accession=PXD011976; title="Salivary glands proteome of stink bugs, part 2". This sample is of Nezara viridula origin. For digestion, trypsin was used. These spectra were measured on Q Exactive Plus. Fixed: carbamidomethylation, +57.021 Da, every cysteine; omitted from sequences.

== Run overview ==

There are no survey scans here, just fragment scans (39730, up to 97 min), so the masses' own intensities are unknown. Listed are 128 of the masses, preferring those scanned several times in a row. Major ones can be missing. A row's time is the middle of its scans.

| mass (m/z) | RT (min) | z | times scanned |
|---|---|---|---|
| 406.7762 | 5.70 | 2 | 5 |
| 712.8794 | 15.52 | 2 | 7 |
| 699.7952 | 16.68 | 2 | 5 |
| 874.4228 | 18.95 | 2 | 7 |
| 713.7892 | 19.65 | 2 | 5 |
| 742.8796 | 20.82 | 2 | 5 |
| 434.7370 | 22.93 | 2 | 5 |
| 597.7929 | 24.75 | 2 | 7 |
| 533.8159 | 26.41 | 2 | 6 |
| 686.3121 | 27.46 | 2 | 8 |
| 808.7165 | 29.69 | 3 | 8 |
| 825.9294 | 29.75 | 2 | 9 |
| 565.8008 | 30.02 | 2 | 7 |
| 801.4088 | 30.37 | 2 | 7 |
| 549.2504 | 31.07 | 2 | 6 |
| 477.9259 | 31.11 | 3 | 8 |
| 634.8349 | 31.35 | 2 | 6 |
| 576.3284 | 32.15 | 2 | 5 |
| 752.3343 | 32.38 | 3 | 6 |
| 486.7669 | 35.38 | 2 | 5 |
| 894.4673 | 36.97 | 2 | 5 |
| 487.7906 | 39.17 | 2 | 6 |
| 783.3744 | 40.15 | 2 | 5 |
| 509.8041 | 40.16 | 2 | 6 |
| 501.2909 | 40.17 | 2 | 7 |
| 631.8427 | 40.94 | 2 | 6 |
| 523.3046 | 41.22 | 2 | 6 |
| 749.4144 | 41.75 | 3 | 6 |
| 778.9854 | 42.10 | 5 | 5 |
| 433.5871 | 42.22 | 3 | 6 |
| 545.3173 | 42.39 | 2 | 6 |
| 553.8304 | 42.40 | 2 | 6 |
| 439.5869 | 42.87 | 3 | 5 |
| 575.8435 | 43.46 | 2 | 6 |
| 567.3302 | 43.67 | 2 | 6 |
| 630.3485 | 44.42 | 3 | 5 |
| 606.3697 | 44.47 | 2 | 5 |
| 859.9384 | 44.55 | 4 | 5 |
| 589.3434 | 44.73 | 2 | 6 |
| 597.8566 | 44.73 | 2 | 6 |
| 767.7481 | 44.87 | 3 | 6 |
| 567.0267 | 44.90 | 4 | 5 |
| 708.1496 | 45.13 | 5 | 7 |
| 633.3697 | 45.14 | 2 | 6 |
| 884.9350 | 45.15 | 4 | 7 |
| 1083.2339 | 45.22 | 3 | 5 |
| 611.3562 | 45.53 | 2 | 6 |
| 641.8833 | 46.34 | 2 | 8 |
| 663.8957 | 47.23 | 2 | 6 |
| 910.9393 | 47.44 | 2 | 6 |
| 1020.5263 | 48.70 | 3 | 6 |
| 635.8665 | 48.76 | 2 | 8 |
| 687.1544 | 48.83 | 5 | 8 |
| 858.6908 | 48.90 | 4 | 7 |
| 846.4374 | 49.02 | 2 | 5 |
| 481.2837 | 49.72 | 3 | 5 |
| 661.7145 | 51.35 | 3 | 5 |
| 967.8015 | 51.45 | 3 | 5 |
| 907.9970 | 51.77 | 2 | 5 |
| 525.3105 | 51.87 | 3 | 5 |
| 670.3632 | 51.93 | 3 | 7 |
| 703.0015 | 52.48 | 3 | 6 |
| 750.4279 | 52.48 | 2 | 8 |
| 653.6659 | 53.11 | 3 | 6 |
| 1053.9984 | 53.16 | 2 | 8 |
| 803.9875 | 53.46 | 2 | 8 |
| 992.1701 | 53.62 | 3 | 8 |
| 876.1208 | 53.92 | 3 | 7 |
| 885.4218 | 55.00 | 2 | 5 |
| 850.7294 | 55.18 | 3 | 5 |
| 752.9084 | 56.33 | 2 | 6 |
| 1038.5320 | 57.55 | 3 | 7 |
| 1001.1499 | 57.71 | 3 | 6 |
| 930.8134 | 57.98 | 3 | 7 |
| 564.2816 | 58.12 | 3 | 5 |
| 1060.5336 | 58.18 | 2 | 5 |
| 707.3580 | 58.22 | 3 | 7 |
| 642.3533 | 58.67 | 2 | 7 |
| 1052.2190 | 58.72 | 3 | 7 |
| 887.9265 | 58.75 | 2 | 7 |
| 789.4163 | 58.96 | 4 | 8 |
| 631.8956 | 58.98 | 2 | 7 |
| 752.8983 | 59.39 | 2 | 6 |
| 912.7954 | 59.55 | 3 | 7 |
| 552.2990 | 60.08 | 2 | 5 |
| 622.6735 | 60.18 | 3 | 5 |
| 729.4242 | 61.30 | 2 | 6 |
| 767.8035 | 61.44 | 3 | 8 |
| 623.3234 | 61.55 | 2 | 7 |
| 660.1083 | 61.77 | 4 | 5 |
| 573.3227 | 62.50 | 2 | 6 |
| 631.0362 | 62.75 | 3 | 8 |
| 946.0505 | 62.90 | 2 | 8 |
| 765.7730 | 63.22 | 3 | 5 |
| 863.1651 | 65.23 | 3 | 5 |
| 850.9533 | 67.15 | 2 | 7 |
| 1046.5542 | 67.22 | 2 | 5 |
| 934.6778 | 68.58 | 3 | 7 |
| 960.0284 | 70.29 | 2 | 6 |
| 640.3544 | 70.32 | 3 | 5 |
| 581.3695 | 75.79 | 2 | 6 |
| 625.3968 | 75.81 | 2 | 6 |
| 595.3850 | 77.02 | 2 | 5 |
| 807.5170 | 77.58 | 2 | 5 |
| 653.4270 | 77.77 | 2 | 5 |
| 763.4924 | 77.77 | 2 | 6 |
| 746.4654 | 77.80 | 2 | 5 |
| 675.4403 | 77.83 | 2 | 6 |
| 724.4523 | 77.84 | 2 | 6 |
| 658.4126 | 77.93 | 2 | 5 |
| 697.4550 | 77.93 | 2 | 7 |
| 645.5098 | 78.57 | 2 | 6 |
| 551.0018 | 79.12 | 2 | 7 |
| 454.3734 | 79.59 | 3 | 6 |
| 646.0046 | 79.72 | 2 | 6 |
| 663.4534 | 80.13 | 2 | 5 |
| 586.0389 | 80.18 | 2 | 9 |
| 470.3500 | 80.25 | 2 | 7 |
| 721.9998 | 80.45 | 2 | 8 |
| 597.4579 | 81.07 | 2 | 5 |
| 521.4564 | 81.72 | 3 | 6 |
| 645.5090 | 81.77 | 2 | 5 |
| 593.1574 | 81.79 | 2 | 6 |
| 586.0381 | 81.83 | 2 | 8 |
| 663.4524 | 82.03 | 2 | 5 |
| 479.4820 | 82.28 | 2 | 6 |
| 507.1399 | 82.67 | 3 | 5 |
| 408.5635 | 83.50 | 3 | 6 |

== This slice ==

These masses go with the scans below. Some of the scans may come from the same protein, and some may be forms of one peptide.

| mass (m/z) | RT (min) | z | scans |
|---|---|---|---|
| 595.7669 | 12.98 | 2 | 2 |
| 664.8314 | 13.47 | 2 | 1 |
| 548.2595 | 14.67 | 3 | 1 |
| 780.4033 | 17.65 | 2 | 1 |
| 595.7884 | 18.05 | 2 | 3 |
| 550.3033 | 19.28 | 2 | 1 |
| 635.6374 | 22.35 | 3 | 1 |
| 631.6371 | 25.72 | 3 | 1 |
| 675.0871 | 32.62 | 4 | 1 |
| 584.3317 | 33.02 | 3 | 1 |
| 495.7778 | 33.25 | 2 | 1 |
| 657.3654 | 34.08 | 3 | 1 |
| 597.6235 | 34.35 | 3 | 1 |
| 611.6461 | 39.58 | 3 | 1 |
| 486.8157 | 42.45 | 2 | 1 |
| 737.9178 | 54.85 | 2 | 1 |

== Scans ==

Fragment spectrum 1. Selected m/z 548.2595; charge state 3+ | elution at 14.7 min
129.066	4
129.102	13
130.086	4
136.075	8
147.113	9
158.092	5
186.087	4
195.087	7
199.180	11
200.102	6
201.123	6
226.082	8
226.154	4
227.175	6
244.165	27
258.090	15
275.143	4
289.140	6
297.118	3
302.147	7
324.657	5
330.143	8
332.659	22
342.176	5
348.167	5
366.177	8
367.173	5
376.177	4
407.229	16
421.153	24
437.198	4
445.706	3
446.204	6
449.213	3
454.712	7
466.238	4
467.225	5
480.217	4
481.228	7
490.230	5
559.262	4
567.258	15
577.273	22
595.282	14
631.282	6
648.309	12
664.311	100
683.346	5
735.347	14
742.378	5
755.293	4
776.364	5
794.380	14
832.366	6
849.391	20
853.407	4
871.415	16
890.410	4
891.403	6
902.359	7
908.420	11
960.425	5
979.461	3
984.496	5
Ions assigned:
y1 +K: 147.113
y2 +P: 244.165
y3 +Y: 407.229
y4 +C: 567.258
y5 +P: 664.311
y5^2+: 332.659
y6 +A: 735.347
y7 +N: 849.391
b3 +EVH: 366.177
b4 +T: 467.225
b5 +Q: 595.282
b7 +AQ: 794.380
b8 +N: 908.420
b8^2+: 454.712
b9 +A: 979.461
b9^2+: 490.230
y1-H2O: 129.102
y1-NH3: 130.086
y2-H2O: 226.154
y7-NH3: 832.366
y8-NH3: 960.425
b3-H2O: 348.167
b4-H2O: 449.213
b5-H2O: 577.273
b5-H2O^2+: 289.140
b6-H2O: 648.309
b6-H2O^2+: 324.657
b7-H2O: 776.364
b8-H2O: 890.410
b8-H2O^2+: 445.706
b8-NH3^2+: 446.204
b9-H2O^2+: 481.228
a2: 201.123
NA-CO internal: 158.092
NA internal: 186.087
QA internal: 200.102
PC internal: 258.090
HTQ internal: 367.173
PCY internal: 421.153
VHTQ internal: 466.238
imm. Y: 136.075
Candidate peptides:
* EVHTQAQNAPCYPK (prob. 99%)
From: Vitellogenin (NEZAVI_LOCUS342, A0A9P0E2W5)

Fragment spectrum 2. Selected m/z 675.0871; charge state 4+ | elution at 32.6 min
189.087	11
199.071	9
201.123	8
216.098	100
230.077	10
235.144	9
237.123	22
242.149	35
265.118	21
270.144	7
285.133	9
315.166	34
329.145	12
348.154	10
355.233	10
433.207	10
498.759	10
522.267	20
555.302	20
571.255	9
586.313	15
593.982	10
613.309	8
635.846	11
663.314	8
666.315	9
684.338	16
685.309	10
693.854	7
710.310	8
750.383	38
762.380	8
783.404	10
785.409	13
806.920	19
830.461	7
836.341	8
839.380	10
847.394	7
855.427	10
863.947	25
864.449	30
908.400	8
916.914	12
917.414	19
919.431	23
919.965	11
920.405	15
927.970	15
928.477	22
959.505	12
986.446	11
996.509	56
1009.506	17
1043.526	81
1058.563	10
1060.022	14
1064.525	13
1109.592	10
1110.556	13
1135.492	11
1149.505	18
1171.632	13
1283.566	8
Ions assigned:
y5: 555.302
y6 +E: 684.338
y7 +V: 783.404
y9 +PY: 1043.526
y9^2+: 522.267
y10 +K: 1171.632
y10^2+: 586.313
y11^2+ +V: 635.846
y13^2+ +ND: 750.383
y14^2+ +I: 806.920
y15^2+ +N: 863.947
y16^2+ +Q: 927.970
y17^2+ +Y: 1009.506
y18^2+ +T: 1060.022
y19^2+ +T: 1110.556
b2 +TN: 216.098
b3 +V: 315.166
y15-NH3^2+: 855.427
b2-NH3: 199.071
ND internal: 230.077
YT-CO internal: 237.123
YT internal: 265.118
NDV internal: 329.145
y15^2+ iso1: 864.449
y16^2+ iso1: 928.477
Candidate peptides:
* TNVYTTYQNINDVKPYVEGSHVR (prob. 99%)
From: Vitellogenin (NEZAVI_LOCUS342, A0A9P0E2W5)

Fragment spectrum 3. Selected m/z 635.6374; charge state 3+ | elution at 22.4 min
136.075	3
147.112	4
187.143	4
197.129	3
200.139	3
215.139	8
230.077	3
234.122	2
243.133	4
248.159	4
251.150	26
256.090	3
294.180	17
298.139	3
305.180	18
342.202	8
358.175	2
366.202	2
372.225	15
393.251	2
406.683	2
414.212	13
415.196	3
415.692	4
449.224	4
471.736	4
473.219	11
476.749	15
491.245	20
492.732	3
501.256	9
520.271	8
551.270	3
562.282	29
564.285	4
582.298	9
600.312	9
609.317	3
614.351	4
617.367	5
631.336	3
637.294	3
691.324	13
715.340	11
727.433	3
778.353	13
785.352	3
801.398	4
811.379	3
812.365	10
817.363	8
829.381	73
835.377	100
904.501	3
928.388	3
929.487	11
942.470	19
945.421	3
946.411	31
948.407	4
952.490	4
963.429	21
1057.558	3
Ions assigned:
y1 +K: 147.112
y2 +T: 248.159
y3 +G: 305.180
y5 +GE: 491.245
y6 +A: 562.282
y7 +E: 691.324
y8 +S: 778.353
y9 +G: 835.377
y10 +Q: 963.429
b2 +LH: 251.150
b3 +Y: 414.212
b5 +SV: 600.312
b6 +D: 715.340
b6^2+: 358.175
b7 +N: 829.381
b7^2+: 415.196
b8 +L: 942.470
b8^2+: 471.736
y9-H2O: 817.363
y10-H2O: 945.421
y10-NH3: 946.411
y10-H2O^2+: 473.219
b5-H2O: 582.298
b7-H2O: 811.379
b7-NH3^2+: 406.683
DN internal: 230.077
imm. Y: 136.075
Candidate peptides:
* LHYSVDNLQGSEAGEGTK (prob. 99%)
From: Vitellogenin (NEZAVI_LOCUS342, A0A9P0E2W5)

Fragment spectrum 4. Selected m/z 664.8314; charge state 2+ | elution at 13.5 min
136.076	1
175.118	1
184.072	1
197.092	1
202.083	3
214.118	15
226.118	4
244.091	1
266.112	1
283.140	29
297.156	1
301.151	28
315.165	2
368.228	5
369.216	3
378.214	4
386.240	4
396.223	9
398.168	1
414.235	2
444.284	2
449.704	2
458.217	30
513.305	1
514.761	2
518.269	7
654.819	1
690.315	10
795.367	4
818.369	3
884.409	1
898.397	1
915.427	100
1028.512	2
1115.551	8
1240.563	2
Ions assigned:
y1 +R: 175.118
y4 +QQS: 518.269
y6 +GD: 690.315
y7 +Q: 818.369
y8 +P: 915.427
y8^2+: 458.217
y9 +L: 1028.512
y9^2+: 514.761
y10 +S: 1115.551
b2 +VN: 214.118
b3 +S: 301.151
b4 +L: 414.235
y8-NH3: 898.397
y8-NH3^2+: 449.704
b2-NH3: 197.092
b3-H2O: 283.140
b4-H2O: 396.223
a4: 386.240
NS-H2O internal: 184.072
NS internal: 202.083
PQ internal: 226.118
DQ internal: 244.091
NSL-H2O internal: 297.156
NSL internal: 315.165
PQGD internal: 398.168
Candidate peptides:
* VNSLPQGDQQSR (prob. 99%)
From: Vitellogenin (NEZAVI_LOCUS342, A0A9P0E2W5)

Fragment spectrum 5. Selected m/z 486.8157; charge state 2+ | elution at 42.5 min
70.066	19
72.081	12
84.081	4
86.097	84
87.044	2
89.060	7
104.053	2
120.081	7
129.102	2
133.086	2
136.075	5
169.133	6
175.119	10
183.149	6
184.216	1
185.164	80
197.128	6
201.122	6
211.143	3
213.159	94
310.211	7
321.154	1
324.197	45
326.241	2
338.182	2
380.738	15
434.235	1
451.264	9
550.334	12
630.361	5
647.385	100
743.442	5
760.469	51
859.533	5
Ions assigned:
y1 +R: 175.119
y2 +Y: 338.182
y3 +L: 451.264
y4 +V: 550.334
y5 +P: 647.385
y5^2+: 324.197
y6 +L: 760.469
y6^2+: 380.738
y7 +V: 859.533
b2 +IV: 213.159
b3 +L: 326.241
y2-NH3: 321.154
y3-NH3: 434.235
y5-NH3: 630.361
y6-NH3: 743.442
a2: 185.164
PV-CO internal: 169.133
LP-CO internal: 183.149
PV internal: 197.128
LP internal: 211.143
VLP internal: 310.211
imm. P: 70.066
imm. V: 72.081
imm. L/I: 86.097
imm. Y: 136.075
Candidate peptides:
* IVLPVLYR (prob. 99%)
From: Vitellogenin (NEZAVI_LOCUS342, A0A9P0E2W5)

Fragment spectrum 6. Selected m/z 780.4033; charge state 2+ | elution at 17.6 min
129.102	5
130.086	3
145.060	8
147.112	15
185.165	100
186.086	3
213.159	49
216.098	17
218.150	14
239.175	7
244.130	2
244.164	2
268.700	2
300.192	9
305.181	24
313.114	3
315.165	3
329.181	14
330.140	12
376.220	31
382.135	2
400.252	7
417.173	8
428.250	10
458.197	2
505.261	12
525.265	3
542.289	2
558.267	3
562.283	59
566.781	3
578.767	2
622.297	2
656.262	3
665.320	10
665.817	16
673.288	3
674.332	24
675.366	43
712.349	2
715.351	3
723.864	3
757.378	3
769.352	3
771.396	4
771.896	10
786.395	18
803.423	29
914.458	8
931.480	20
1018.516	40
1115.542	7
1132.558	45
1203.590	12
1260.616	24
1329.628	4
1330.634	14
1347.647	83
Ions assigned:
y1 +K: 147.112
y2 +A: 218.150
y3 +S: 305.181
y4 +A: 376.220
y5 +E: 505.261
y6 +G: 562.283
y7 +L: 675.366
y8 +Q: 803.423
y9 +Q: 931.480
y10 +S: 1018.516
y11 +N: 1132.558
y11^2+: 566.781
y12 +A: 1203.590
y13 +G: 1260.616
y14 +S: 1347.647
y14^2+: 674.332
y15^2+ +V: 723.864
b2 +LV: 213.159
b3 +S: 300.192
b5 +GA: 428.250
b6 +N: 542.289
b8 +SQ: 757.378
y1-H2O: 129.102
y1-NH3: 130.086
y8-NH3: 786.395
y9-NH3: 914.458
y11-NH3: 1115.542
y11-NH3^2+: 558.267
y13-NH3^2+: 622.297
y14-H2O: 1329.628
y14-NH3: 1330.634
y14-H2O^2+: 665.320
y14-NH3^2+: 665.817
y15-NH3^2+: 715.351
b6-NH3: 525.265
a2: 185.165
a5: 400.252
prec-H2O^2+: 771.396
prec-NH3^2+: 771.896
SG internal: 145.060
AN internal: 186.086
SQ internal: 216.098
VSG internal: 244.130
VSGA internal: 315.165
NSQ internal: 330.140
NSQQ internal: 458.197
Candidate peptides:
* LVSGANSQQLGEASAK (prob. 99%)
From: Vitellogenin (NEZAVI_LOCUS342, A0A9P0E2W5)

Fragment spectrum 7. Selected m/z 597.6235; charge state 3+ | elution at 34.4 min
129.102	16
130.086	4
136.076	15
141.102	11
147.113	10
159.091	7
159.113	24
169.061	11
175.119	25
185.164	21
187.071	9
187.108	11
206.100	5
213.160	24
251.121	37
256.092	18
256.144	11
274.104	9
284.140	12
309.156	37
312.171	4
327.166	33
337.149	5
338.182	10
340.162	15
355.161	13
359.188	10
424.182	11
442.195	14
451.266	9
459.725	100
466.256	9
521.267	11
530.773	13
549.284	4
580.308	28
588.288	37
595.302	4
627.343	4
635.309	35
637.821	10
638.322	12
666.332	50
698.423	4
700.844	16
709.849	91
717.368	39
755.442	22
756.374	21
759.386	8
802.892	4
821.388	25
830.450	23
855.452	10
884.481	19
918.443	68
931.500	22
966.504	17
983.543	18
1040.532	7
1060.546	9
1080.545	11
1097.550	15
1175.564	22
Ions assigned:
y1 +R: 175.119
y2 +Y: 338.182
y3 +I: 451.266
y4 +E: 580.308
y5 +H: 717.368
y5^2+: 359.188
y6 +L: 830.450
y7 +T: 931.500
y7^2+: 466.256
y8 +E: 1060.546
y8^2+: 530.773
y9 +D: 1175.564
y9^2+: 588.288
y10^2+ +V: 637.821
y11^2+ +G: 666.332
y12^2+ +S: 709.849
y13^2+ +V: 759.386
y14^2+ +S: 802.892
b2 +EG: 187.071
b3 +S: 274.104
y12-H2O^2+: 700.844
b2-H2O: 169.061
b3-H2O: 256.092
b4-H2O: 355.161
b5-H2O: 442.195
SV-CO internal: 159.113
SV internal: 187.108
imm. Y: 136.076
y10^2+ iso1: 638.322
Candidate peptides:
* EGSVSGVDETLHEIYR (prob. 99%)
From: Vitellogenin (NEZAVI_LOCUS342, A0A9P0E2W5)

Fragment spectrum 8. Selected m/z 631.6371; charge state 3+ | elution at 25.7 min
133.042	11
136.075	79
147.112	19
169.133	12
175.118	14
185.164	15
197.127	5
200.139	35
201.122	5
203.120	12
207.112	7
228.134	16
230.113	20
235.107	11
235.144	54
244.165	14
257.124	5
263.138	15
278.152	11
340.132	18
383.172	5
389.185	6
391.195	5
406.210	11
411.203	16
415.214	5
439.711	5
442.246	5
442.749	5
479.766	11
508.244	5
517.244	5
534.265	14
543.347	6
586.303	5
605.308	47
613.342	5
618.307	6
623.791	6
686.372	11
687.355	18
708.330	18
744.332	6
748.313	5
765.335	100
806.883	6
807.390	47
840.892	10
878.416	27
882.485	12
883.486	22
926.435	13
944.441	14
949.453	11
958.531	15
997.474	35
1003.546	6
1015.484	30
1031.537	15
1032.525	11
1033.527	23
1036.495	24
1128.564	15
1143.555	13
Ions assigned:
y1 +K: 147.112
y2 +M: 278.152
y3 +Q: 406.210
y4 +Q: 534.265
y5 +A: 605.308
y6 +C: 765.335
y6^2+: 383.172
y7 +L: 878.416
y7^2+: 439.711
y8 +A: 949.453
y9 +S: 1036.495
b2 +YV: 263.138
b3 +Q: 391.195
b6 +EHS: 744.332
b8 +LS: 944.441
b9 +A: 1015.484
b9^2+: 508.244
b10 +L: 1128.564
y3-NH3: 389.185
y4-NH3: 517.244
y6-NH3: 748.313
y14-H2O^2+: 806.883
b8-H2O: 926.435
b9-H2O: 997.474
a2: 235.144
VQ-CO internal: 200.139
SL internal: 201.122
VQ internal: 228.134
QQ internal: 257.124
imm. C(cam): 133.042
imm. Y: 136.075
Candidate peptides:
* YVQEHSLSALCAQQMK (prob. 99%)
From: Vitellogenin (NEZAVI_LOCUS342, A0A9P0E2W5)

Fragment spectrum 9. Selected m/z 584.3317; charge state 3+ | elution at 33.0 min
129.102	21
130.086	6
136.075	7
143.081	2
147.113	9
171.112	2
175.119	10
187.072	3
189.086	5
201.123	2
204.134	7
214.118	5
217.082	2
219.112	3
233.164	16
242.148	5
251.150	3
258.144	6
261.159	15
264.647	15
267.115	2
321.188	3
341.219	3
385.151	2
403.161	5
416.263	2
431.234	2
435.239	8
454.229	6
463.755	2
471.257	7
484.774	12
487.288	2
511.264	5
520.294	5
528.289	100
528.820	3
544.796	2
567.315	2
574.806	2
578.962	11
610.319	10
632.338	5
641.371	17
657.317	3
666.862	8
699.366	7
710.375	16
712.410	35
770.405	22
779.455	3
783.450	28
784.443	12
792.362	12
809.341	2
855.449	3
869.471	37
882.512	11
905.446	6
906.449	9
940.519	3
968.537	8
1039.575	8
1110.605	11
Ions assigned:
y1 +R: 175.119
y4 +NAA: 431.234
y5 +P: 528.289
y5^2+: 264.647
y6 +L: 641.371
y6^2+: 321.188
y7 +A: 712.410
y8 +A: 783.450
y9 +V: 882.512
b7: 699.366
b8 +A: 770.405
b9 +V: 869.471
b9^2+: 435.239
b10 +V: 968.537
b10^2+: 484.774
b11 +A: 1039.575
b11^2+: 520.294
b12 +A: 1110.605
y5-NH3: 511.264
b6-H2O: 610.319
AA internal: 143.081
AV internal: 171.112
GE internal: 187.072
AAA internal: 214.118
AAV internal: 242.148
AAVV internal: 341.219
Candidate peptides:
* IKGEEAAAVVAALPNAAR (prob. 99%)
From: Vitellogenin (NEZAVI_LOCUS342, A0A9P0E2W5)

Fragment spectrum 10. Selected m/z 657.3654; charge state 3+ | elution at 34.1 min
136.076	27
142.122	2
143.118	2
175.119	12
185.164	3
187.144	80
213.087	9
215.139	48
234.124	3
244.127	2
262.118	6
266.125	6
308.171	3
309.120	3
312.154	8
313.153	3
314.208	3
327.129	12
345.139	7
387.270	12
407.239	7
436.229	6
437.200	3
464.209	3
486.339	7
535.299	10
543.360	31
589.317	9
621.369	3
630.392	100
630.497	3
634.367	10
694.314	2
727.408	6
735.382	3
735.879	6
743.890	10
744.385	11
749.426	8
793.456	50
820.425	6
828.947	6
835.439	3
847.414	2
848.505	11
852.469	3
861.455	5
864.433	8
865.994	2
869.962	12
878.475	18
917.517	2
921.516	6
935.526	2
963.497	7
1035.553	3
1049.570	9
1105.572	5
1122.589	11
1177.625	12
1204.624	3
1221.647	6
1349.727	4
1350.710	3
Ions assigned:
y1 +R: 175.119
y3 +LV: 387.270
y4 +V: 486.339
y5 +G: 543.360
y6 +S: 630.392
y7 +Y: 793.456
y8 +Q: 921.516
y9 +N: 1035.553
y10 +S: 1122.589
y11 +V: 1221.647
y12 +Q: 1349.727
y13^2+ +H: 743.890
y15^2+ +GI: 828.947
y16^2+ +V: 878.475
b2 +TL: 215.139
b3 +V: 314.208
b6 +GIH: 621.369
b7 +Q: 749.426
b8 +V: 848.505
b9 +S: 935.526
b10 +N: 1049.570
b11 +Q: 1177.625
b11^2+: 589.317
y10-NH3: 1105.572
y11-NH3: 1204.624
y13-NH3^2+: 735.382
y15-NH3^2+: 820.425
y16-NH3^2+: 869.962
b9-H2O: 917.517
a2: 187.144
SGV internal: 244.127
HQ internal: 266.125
GIH internal: 308.171
VGIH internal: 407.239
GIHQ internal: 436.229
imm. Y: 136.076
y13^2+ iso1: 744.385
Candidate peptides:
* TLVGIHQVSNQYSGVLVR (prob. 99%)
From: Vitellogenin (NEZAVI_LOCUS342, A0A9P0E2W5)

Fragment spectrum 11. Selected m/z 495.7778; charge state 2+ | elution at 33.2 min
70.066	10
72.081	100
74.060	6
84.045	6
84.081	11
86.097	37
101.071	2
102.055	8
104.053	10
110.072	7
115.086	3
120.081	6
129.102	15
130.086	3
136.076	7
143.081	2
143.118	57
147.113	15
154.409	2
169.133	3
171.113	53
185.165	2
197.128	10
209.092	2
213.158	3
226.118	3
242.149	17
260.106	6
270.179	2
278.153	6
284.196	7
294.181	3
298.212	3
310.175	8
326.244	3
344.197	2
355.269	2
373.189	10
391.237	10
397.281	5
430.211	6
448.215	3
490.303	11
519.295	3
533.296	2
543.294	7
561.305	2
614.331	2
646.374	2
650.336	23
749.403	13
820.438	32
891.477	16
Ions assigned:
y1 +K: 147.113
y2 +M: 278.153
y3 +L: 391.237
y4 +Q: 519.295
y5 +M: 650.336
y6 +V: 749.403
y7 +A: 820.438
y8 +A: 891.477
b2 +VA: 171.113
b3 +A: 242.149
y1-H2O: 129.102
y1-NH3: 130.086
a2: 143.118
AA-CO internal: 115.086
AA internal: 143.081
MQ internal: 260.106
MQL internal: 373.189
AVMQ internal: 430.211
imm. V: 72.081
imm. Q-NH3: 84.045
imm. K-NH3: 84.081
imm. L/I: 86.097
imm. Q: 101.071
imm. M: 104.053
Candidate peptides:
* VAAVMQLMK (prob. 99%)
From: Vitellogenin (NEZAVI_LOCUS342, A0A9P0E2W5)

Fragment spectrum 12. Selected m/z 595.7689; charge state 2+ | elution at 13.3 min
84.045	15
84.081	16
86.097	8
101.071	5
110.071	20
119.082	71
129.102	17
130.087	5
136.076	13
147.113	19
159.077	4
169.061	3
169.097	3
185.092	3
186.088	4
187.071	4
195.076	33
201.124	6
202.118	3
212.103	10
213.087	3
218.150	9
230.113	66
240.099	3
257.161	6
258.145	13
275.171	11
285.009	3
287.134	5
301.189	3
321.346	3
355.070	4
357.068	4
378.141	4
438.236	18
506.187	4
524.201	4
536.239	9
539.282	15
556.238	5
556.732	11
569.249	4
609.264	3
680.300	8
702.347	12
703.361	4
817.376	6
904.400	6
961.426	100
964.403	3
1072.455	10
Ions assigned:
y1 +K: 147.113
y2 +Q: 275.171
y3 +Y: 438.236
y4 +T: 539.282
y5 +Y: 702.347
y6 +D: 817.376
y7 +S: 904.400
y8 +G: 961.426
b2 +TQ: 230.113
b3 +G: 287.134
y1-H2O: 129.102
y1-NH3: 130.087
y2-H2O: 257.161
y2-NH3: 258.145
y9-NH3: 1072.455
y9-H2O^2+: 536.239
b2-H2O: 212.103
b2-NH3: 213.087
a2: 202.118
QG internal: 186.088
YTYQ internal: 556.238
imm. Q-NH3: 84.045
imm. K-NH3: 84.081
imm. Q: 101.071
imm. Y: 136.076
Candidate peptides:
* TQGSDYTYQK (prob. 99%)
From: Vitellogenin (NEZAVI_LOCUS342, A0A9P0E2W5)

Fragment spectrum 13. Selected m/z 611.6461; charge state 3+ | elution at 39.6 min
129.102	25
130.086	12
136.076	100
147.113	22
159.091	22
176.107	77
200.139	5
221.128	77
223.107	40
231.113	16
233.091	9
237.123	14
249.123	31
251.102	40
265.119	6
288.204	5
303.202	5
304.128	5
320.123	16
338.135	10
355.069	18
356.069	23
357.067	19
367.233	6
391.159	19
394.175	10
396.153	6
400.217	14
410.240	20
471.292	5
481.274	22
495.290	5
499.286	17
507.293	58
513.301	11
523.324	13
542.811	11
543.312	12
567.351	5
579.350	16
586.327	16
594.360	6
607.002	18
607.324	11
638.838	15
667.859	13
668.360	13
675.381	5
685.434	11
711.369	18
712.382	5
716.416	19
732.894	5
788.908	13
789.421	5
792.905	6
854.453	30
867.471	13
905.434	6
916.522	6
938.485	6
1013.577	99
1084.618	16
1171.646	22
Ions assigned:
y1 +K: 147.113
y3 +GV: 303.202
y5 +YL: 579.350
y8 +SLH: 916.522
y9 +P: 1013.577
y9^2+: 507.293
y10 +A: 1084.618
y10^2+: 542.811
y11 +S: 1171.646
y11^2+: 586.327
y12^2+ +Y: 667.859
y13^2+ +S: 711.369
y14^2+ +Y: 792.905
b2 +FT: 249.123
y1-H2O: 129.102
y1-NH3: 130.086
b2-H2O: 231.113
b3-H2O: 394.175
a2: 221.128
YS-CO internal: 223.107
YS-H2O internal: 233.091
TY-CO internal: 237.123
YS internal: 251.102
TY internal: 265.119
SYS-H2O internal: 320.123
SYS internal: 338.135
imm. Y: 136.076
y10^2+ iso1: 543.312
y12^2+ iso1: 668.360
Candidate peptides:
* FTYSYSAPSLHYLGVK (prob. 99%)
From: Vitellogenin (NEZAVI_LOCUS342, A0A9P0E2W5)

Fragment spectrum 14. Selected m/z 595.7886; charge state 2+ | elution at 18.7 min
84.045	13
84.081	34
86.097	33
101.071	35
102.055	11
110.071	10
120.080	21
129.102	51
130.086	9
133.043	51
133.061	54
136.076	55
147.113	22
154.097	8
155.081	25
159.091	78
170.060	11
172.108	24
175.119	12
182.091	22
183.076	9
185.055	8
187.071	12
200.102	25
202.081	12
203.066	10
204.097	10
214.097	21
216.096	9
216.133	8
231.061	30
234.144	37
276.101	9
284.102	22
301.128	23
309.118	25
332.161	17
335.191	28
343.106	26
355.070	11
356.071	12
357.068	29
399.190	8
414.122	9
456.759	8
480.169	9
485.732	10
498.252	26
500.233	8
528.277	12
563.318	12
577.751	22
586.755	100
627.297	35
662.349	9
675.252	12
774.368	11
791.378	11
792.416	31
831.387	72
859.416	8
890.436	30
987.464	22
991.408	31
Ions assigned:
y1 +N: 133.061
y2 +A: 204.097
y3 +Q: 332.161
y5 +PV: 528.277
y9: 890.436
b2 +WN: 301.128
b8: 859.416
b9 +Q: 987.464
y2-NH3: 187.071
b2-NH3: 284.102
b9-NH3^2+: 485.732
imm. Q-NH3: 84.045
imm. Q: 101.071
imm. H: 110.071
imm. W: 159.091
Candidate peptides:
* WNAGPHPVQAN (prob. 98%)
From: Vitellogenin (NEZAVI_LOCUS342, A0A9P0E2W5)

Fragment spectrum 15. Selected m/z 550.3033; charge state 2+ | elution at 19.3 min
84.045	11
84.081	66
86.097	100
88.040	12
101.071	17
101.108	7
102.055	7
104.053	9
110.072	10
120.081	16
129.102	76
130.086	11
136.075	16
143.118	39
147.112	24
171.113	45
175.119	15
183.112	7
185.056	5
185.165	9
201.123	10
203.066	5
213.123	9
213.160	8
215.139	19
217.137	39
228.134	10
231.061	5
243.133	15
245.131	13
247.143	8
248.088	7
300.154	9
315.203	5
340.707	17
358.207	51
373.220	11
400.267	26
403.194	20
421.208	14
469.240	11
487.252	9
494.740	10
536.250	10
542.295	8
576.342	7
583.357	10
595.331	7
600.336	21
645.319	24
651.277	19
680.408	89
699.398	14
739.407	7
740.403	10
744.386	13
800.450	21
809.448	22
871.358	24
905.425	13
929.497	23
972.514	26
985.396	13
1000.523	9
Ions assigned:
y1 +K: 147.112
y3 +PN: 358.207
y4 +E: 487.252
y5 +L: 600.336
y6 +V: 699.398
y7 +T: 800.450
y8 +E: 929.497
y9 +A: 1000.523
b2 +VA: 171.113
b3 +E: 300.154
y1-H2O: 129.102
y1-NH3: 130.086
y4-H2O: 469.240
a2: 143.118
imm. E-H2O: 84.045
imm. K-NH3: 84.081
imm. L/I: 86.097
imm. K: 101.108
imm. E: 102.055
Candidate peptides:
* VAETVLEPNK (prob. 99%)
From: Vitellogenin (NEZAVI_LOCUS342, A0A9P0E2W5)

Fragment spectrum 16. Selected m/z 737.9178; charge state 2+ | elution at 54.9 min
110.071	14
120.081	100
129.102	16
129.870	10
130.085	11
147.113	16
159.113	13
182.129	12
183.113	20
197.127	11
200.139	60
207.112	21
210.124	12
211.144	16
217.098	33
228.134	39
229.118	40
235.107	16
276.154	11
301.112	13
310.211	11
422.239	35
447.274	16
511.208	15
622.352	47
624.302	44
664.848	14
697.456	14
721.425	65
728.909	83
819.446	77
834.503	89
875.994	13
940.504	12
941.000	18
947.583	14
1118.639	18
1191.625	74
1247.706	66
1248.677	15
Ions assigned:
y1 +K: 147.113
y4 +FGA: 422.239
y6 +SI: 622.352
y7 +V: 721.425
y8 +L: 834.503
y9 +I: 947.583
y11 +GN: 1118.639
y12 +E: 1247.706
b2 +QV: 228.134
b9: 940.504
y1-H2O: 129.102
y1-NH3: 130.085
b2-H2O: 210.124
b5-NH3: 511.208
b6-NH3: 624.302
a2: 200.139
prec-H2O^2+: 728.909
VE internal: 229.118
EGN internal: 301.112
imm. F: 120.081
Candidate peptides:
* QVEGNILVSIFGAK (prob. 99%)
From: Vitellogenin (NEZAVI_LOCUS342, A0A9P0E2W5)

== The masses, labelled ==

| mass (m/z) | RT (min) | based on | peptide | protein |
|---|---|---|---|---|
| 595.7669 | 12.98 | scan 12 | TQGSDYTYQK | Vitellogenin (A0A9P0E2W5) |
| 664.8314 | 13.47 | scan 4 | VNSLPQGDQQSR | Vitellogenin (A0A9P0E2W5) |
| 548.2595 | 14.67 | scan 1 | EVHTQAQNAPCYPK | Vitellogenin (A0A9P0E2W5) |
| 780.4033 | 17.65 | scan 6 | LVSGANSQQLGEASAK | Vitellogenin (A0A9P0E2W5) |
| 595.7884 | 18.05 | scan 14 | WNAGPHPVQAN | Vitellogenin (A0A9P0E2W5) |
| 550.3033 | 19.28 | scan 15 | VAETVLEPNK | Vitellogenin (A0A9P0E2W5) |
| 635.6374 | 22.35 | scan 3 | LHYSVDNLQGSEAGEGTK | Vitellogenin (A0A9P0E2W5) |
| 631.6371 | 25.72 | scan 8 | YVQEHSLSALCAQQMK | Vitellogenin (A0A9P0E2W5) |
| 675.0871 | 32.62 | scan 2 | TNVYTTYQNINDVKPYVEGSHVR | Vitellogenin (A0A9P0E2W5) |
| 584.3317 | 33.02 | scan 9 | IKGEEAAAVVAALPNAAR | Vitellogenin (A0A9P0E2W5) |
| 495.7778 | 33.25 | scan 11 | VAAVMQLMK | Vitellogenin (A0A9P0E2W5) |
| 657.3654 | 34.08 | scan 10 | TLVGIHQVSNQYSGVLVR | Vitellogenin (A0A9P0E2W5) |
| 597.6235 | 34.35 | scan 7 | EGSVSGVDETLHEIYR | Vitellogenin (A0A9P0E2W5) |
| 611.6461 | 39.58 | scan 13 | FTYSYSAPSLHYLGVK | Vitellogenin (A0A9P0E2W5) |
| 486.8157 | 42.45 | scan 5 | IVLPVLYR | Vitellogenin (A0A9P0E2W5) |
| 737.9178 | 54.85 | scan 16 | QVEGNILVSIFGAK | Vitellogenin (A0A9P0E2W5) |

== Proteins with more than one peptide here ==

- Scans 1, 2, 3, 4, 5, 6, 7, 8, 9, 10, 11, 12, 13, 14, 15 and 16: 16 peptides of Vitellogenin (NEZAVI_LOCUS342, A0A9P0E2W5). These scans cover residues 36-53, 154-165, 171-186, 500-509, 525-558, 594-611, 751-758, 771-779, 924-933, 947-960, 1013-1028, 1122-1144, 1401-1416, 1654-1664 and 1748-1761 of its 1882 residues.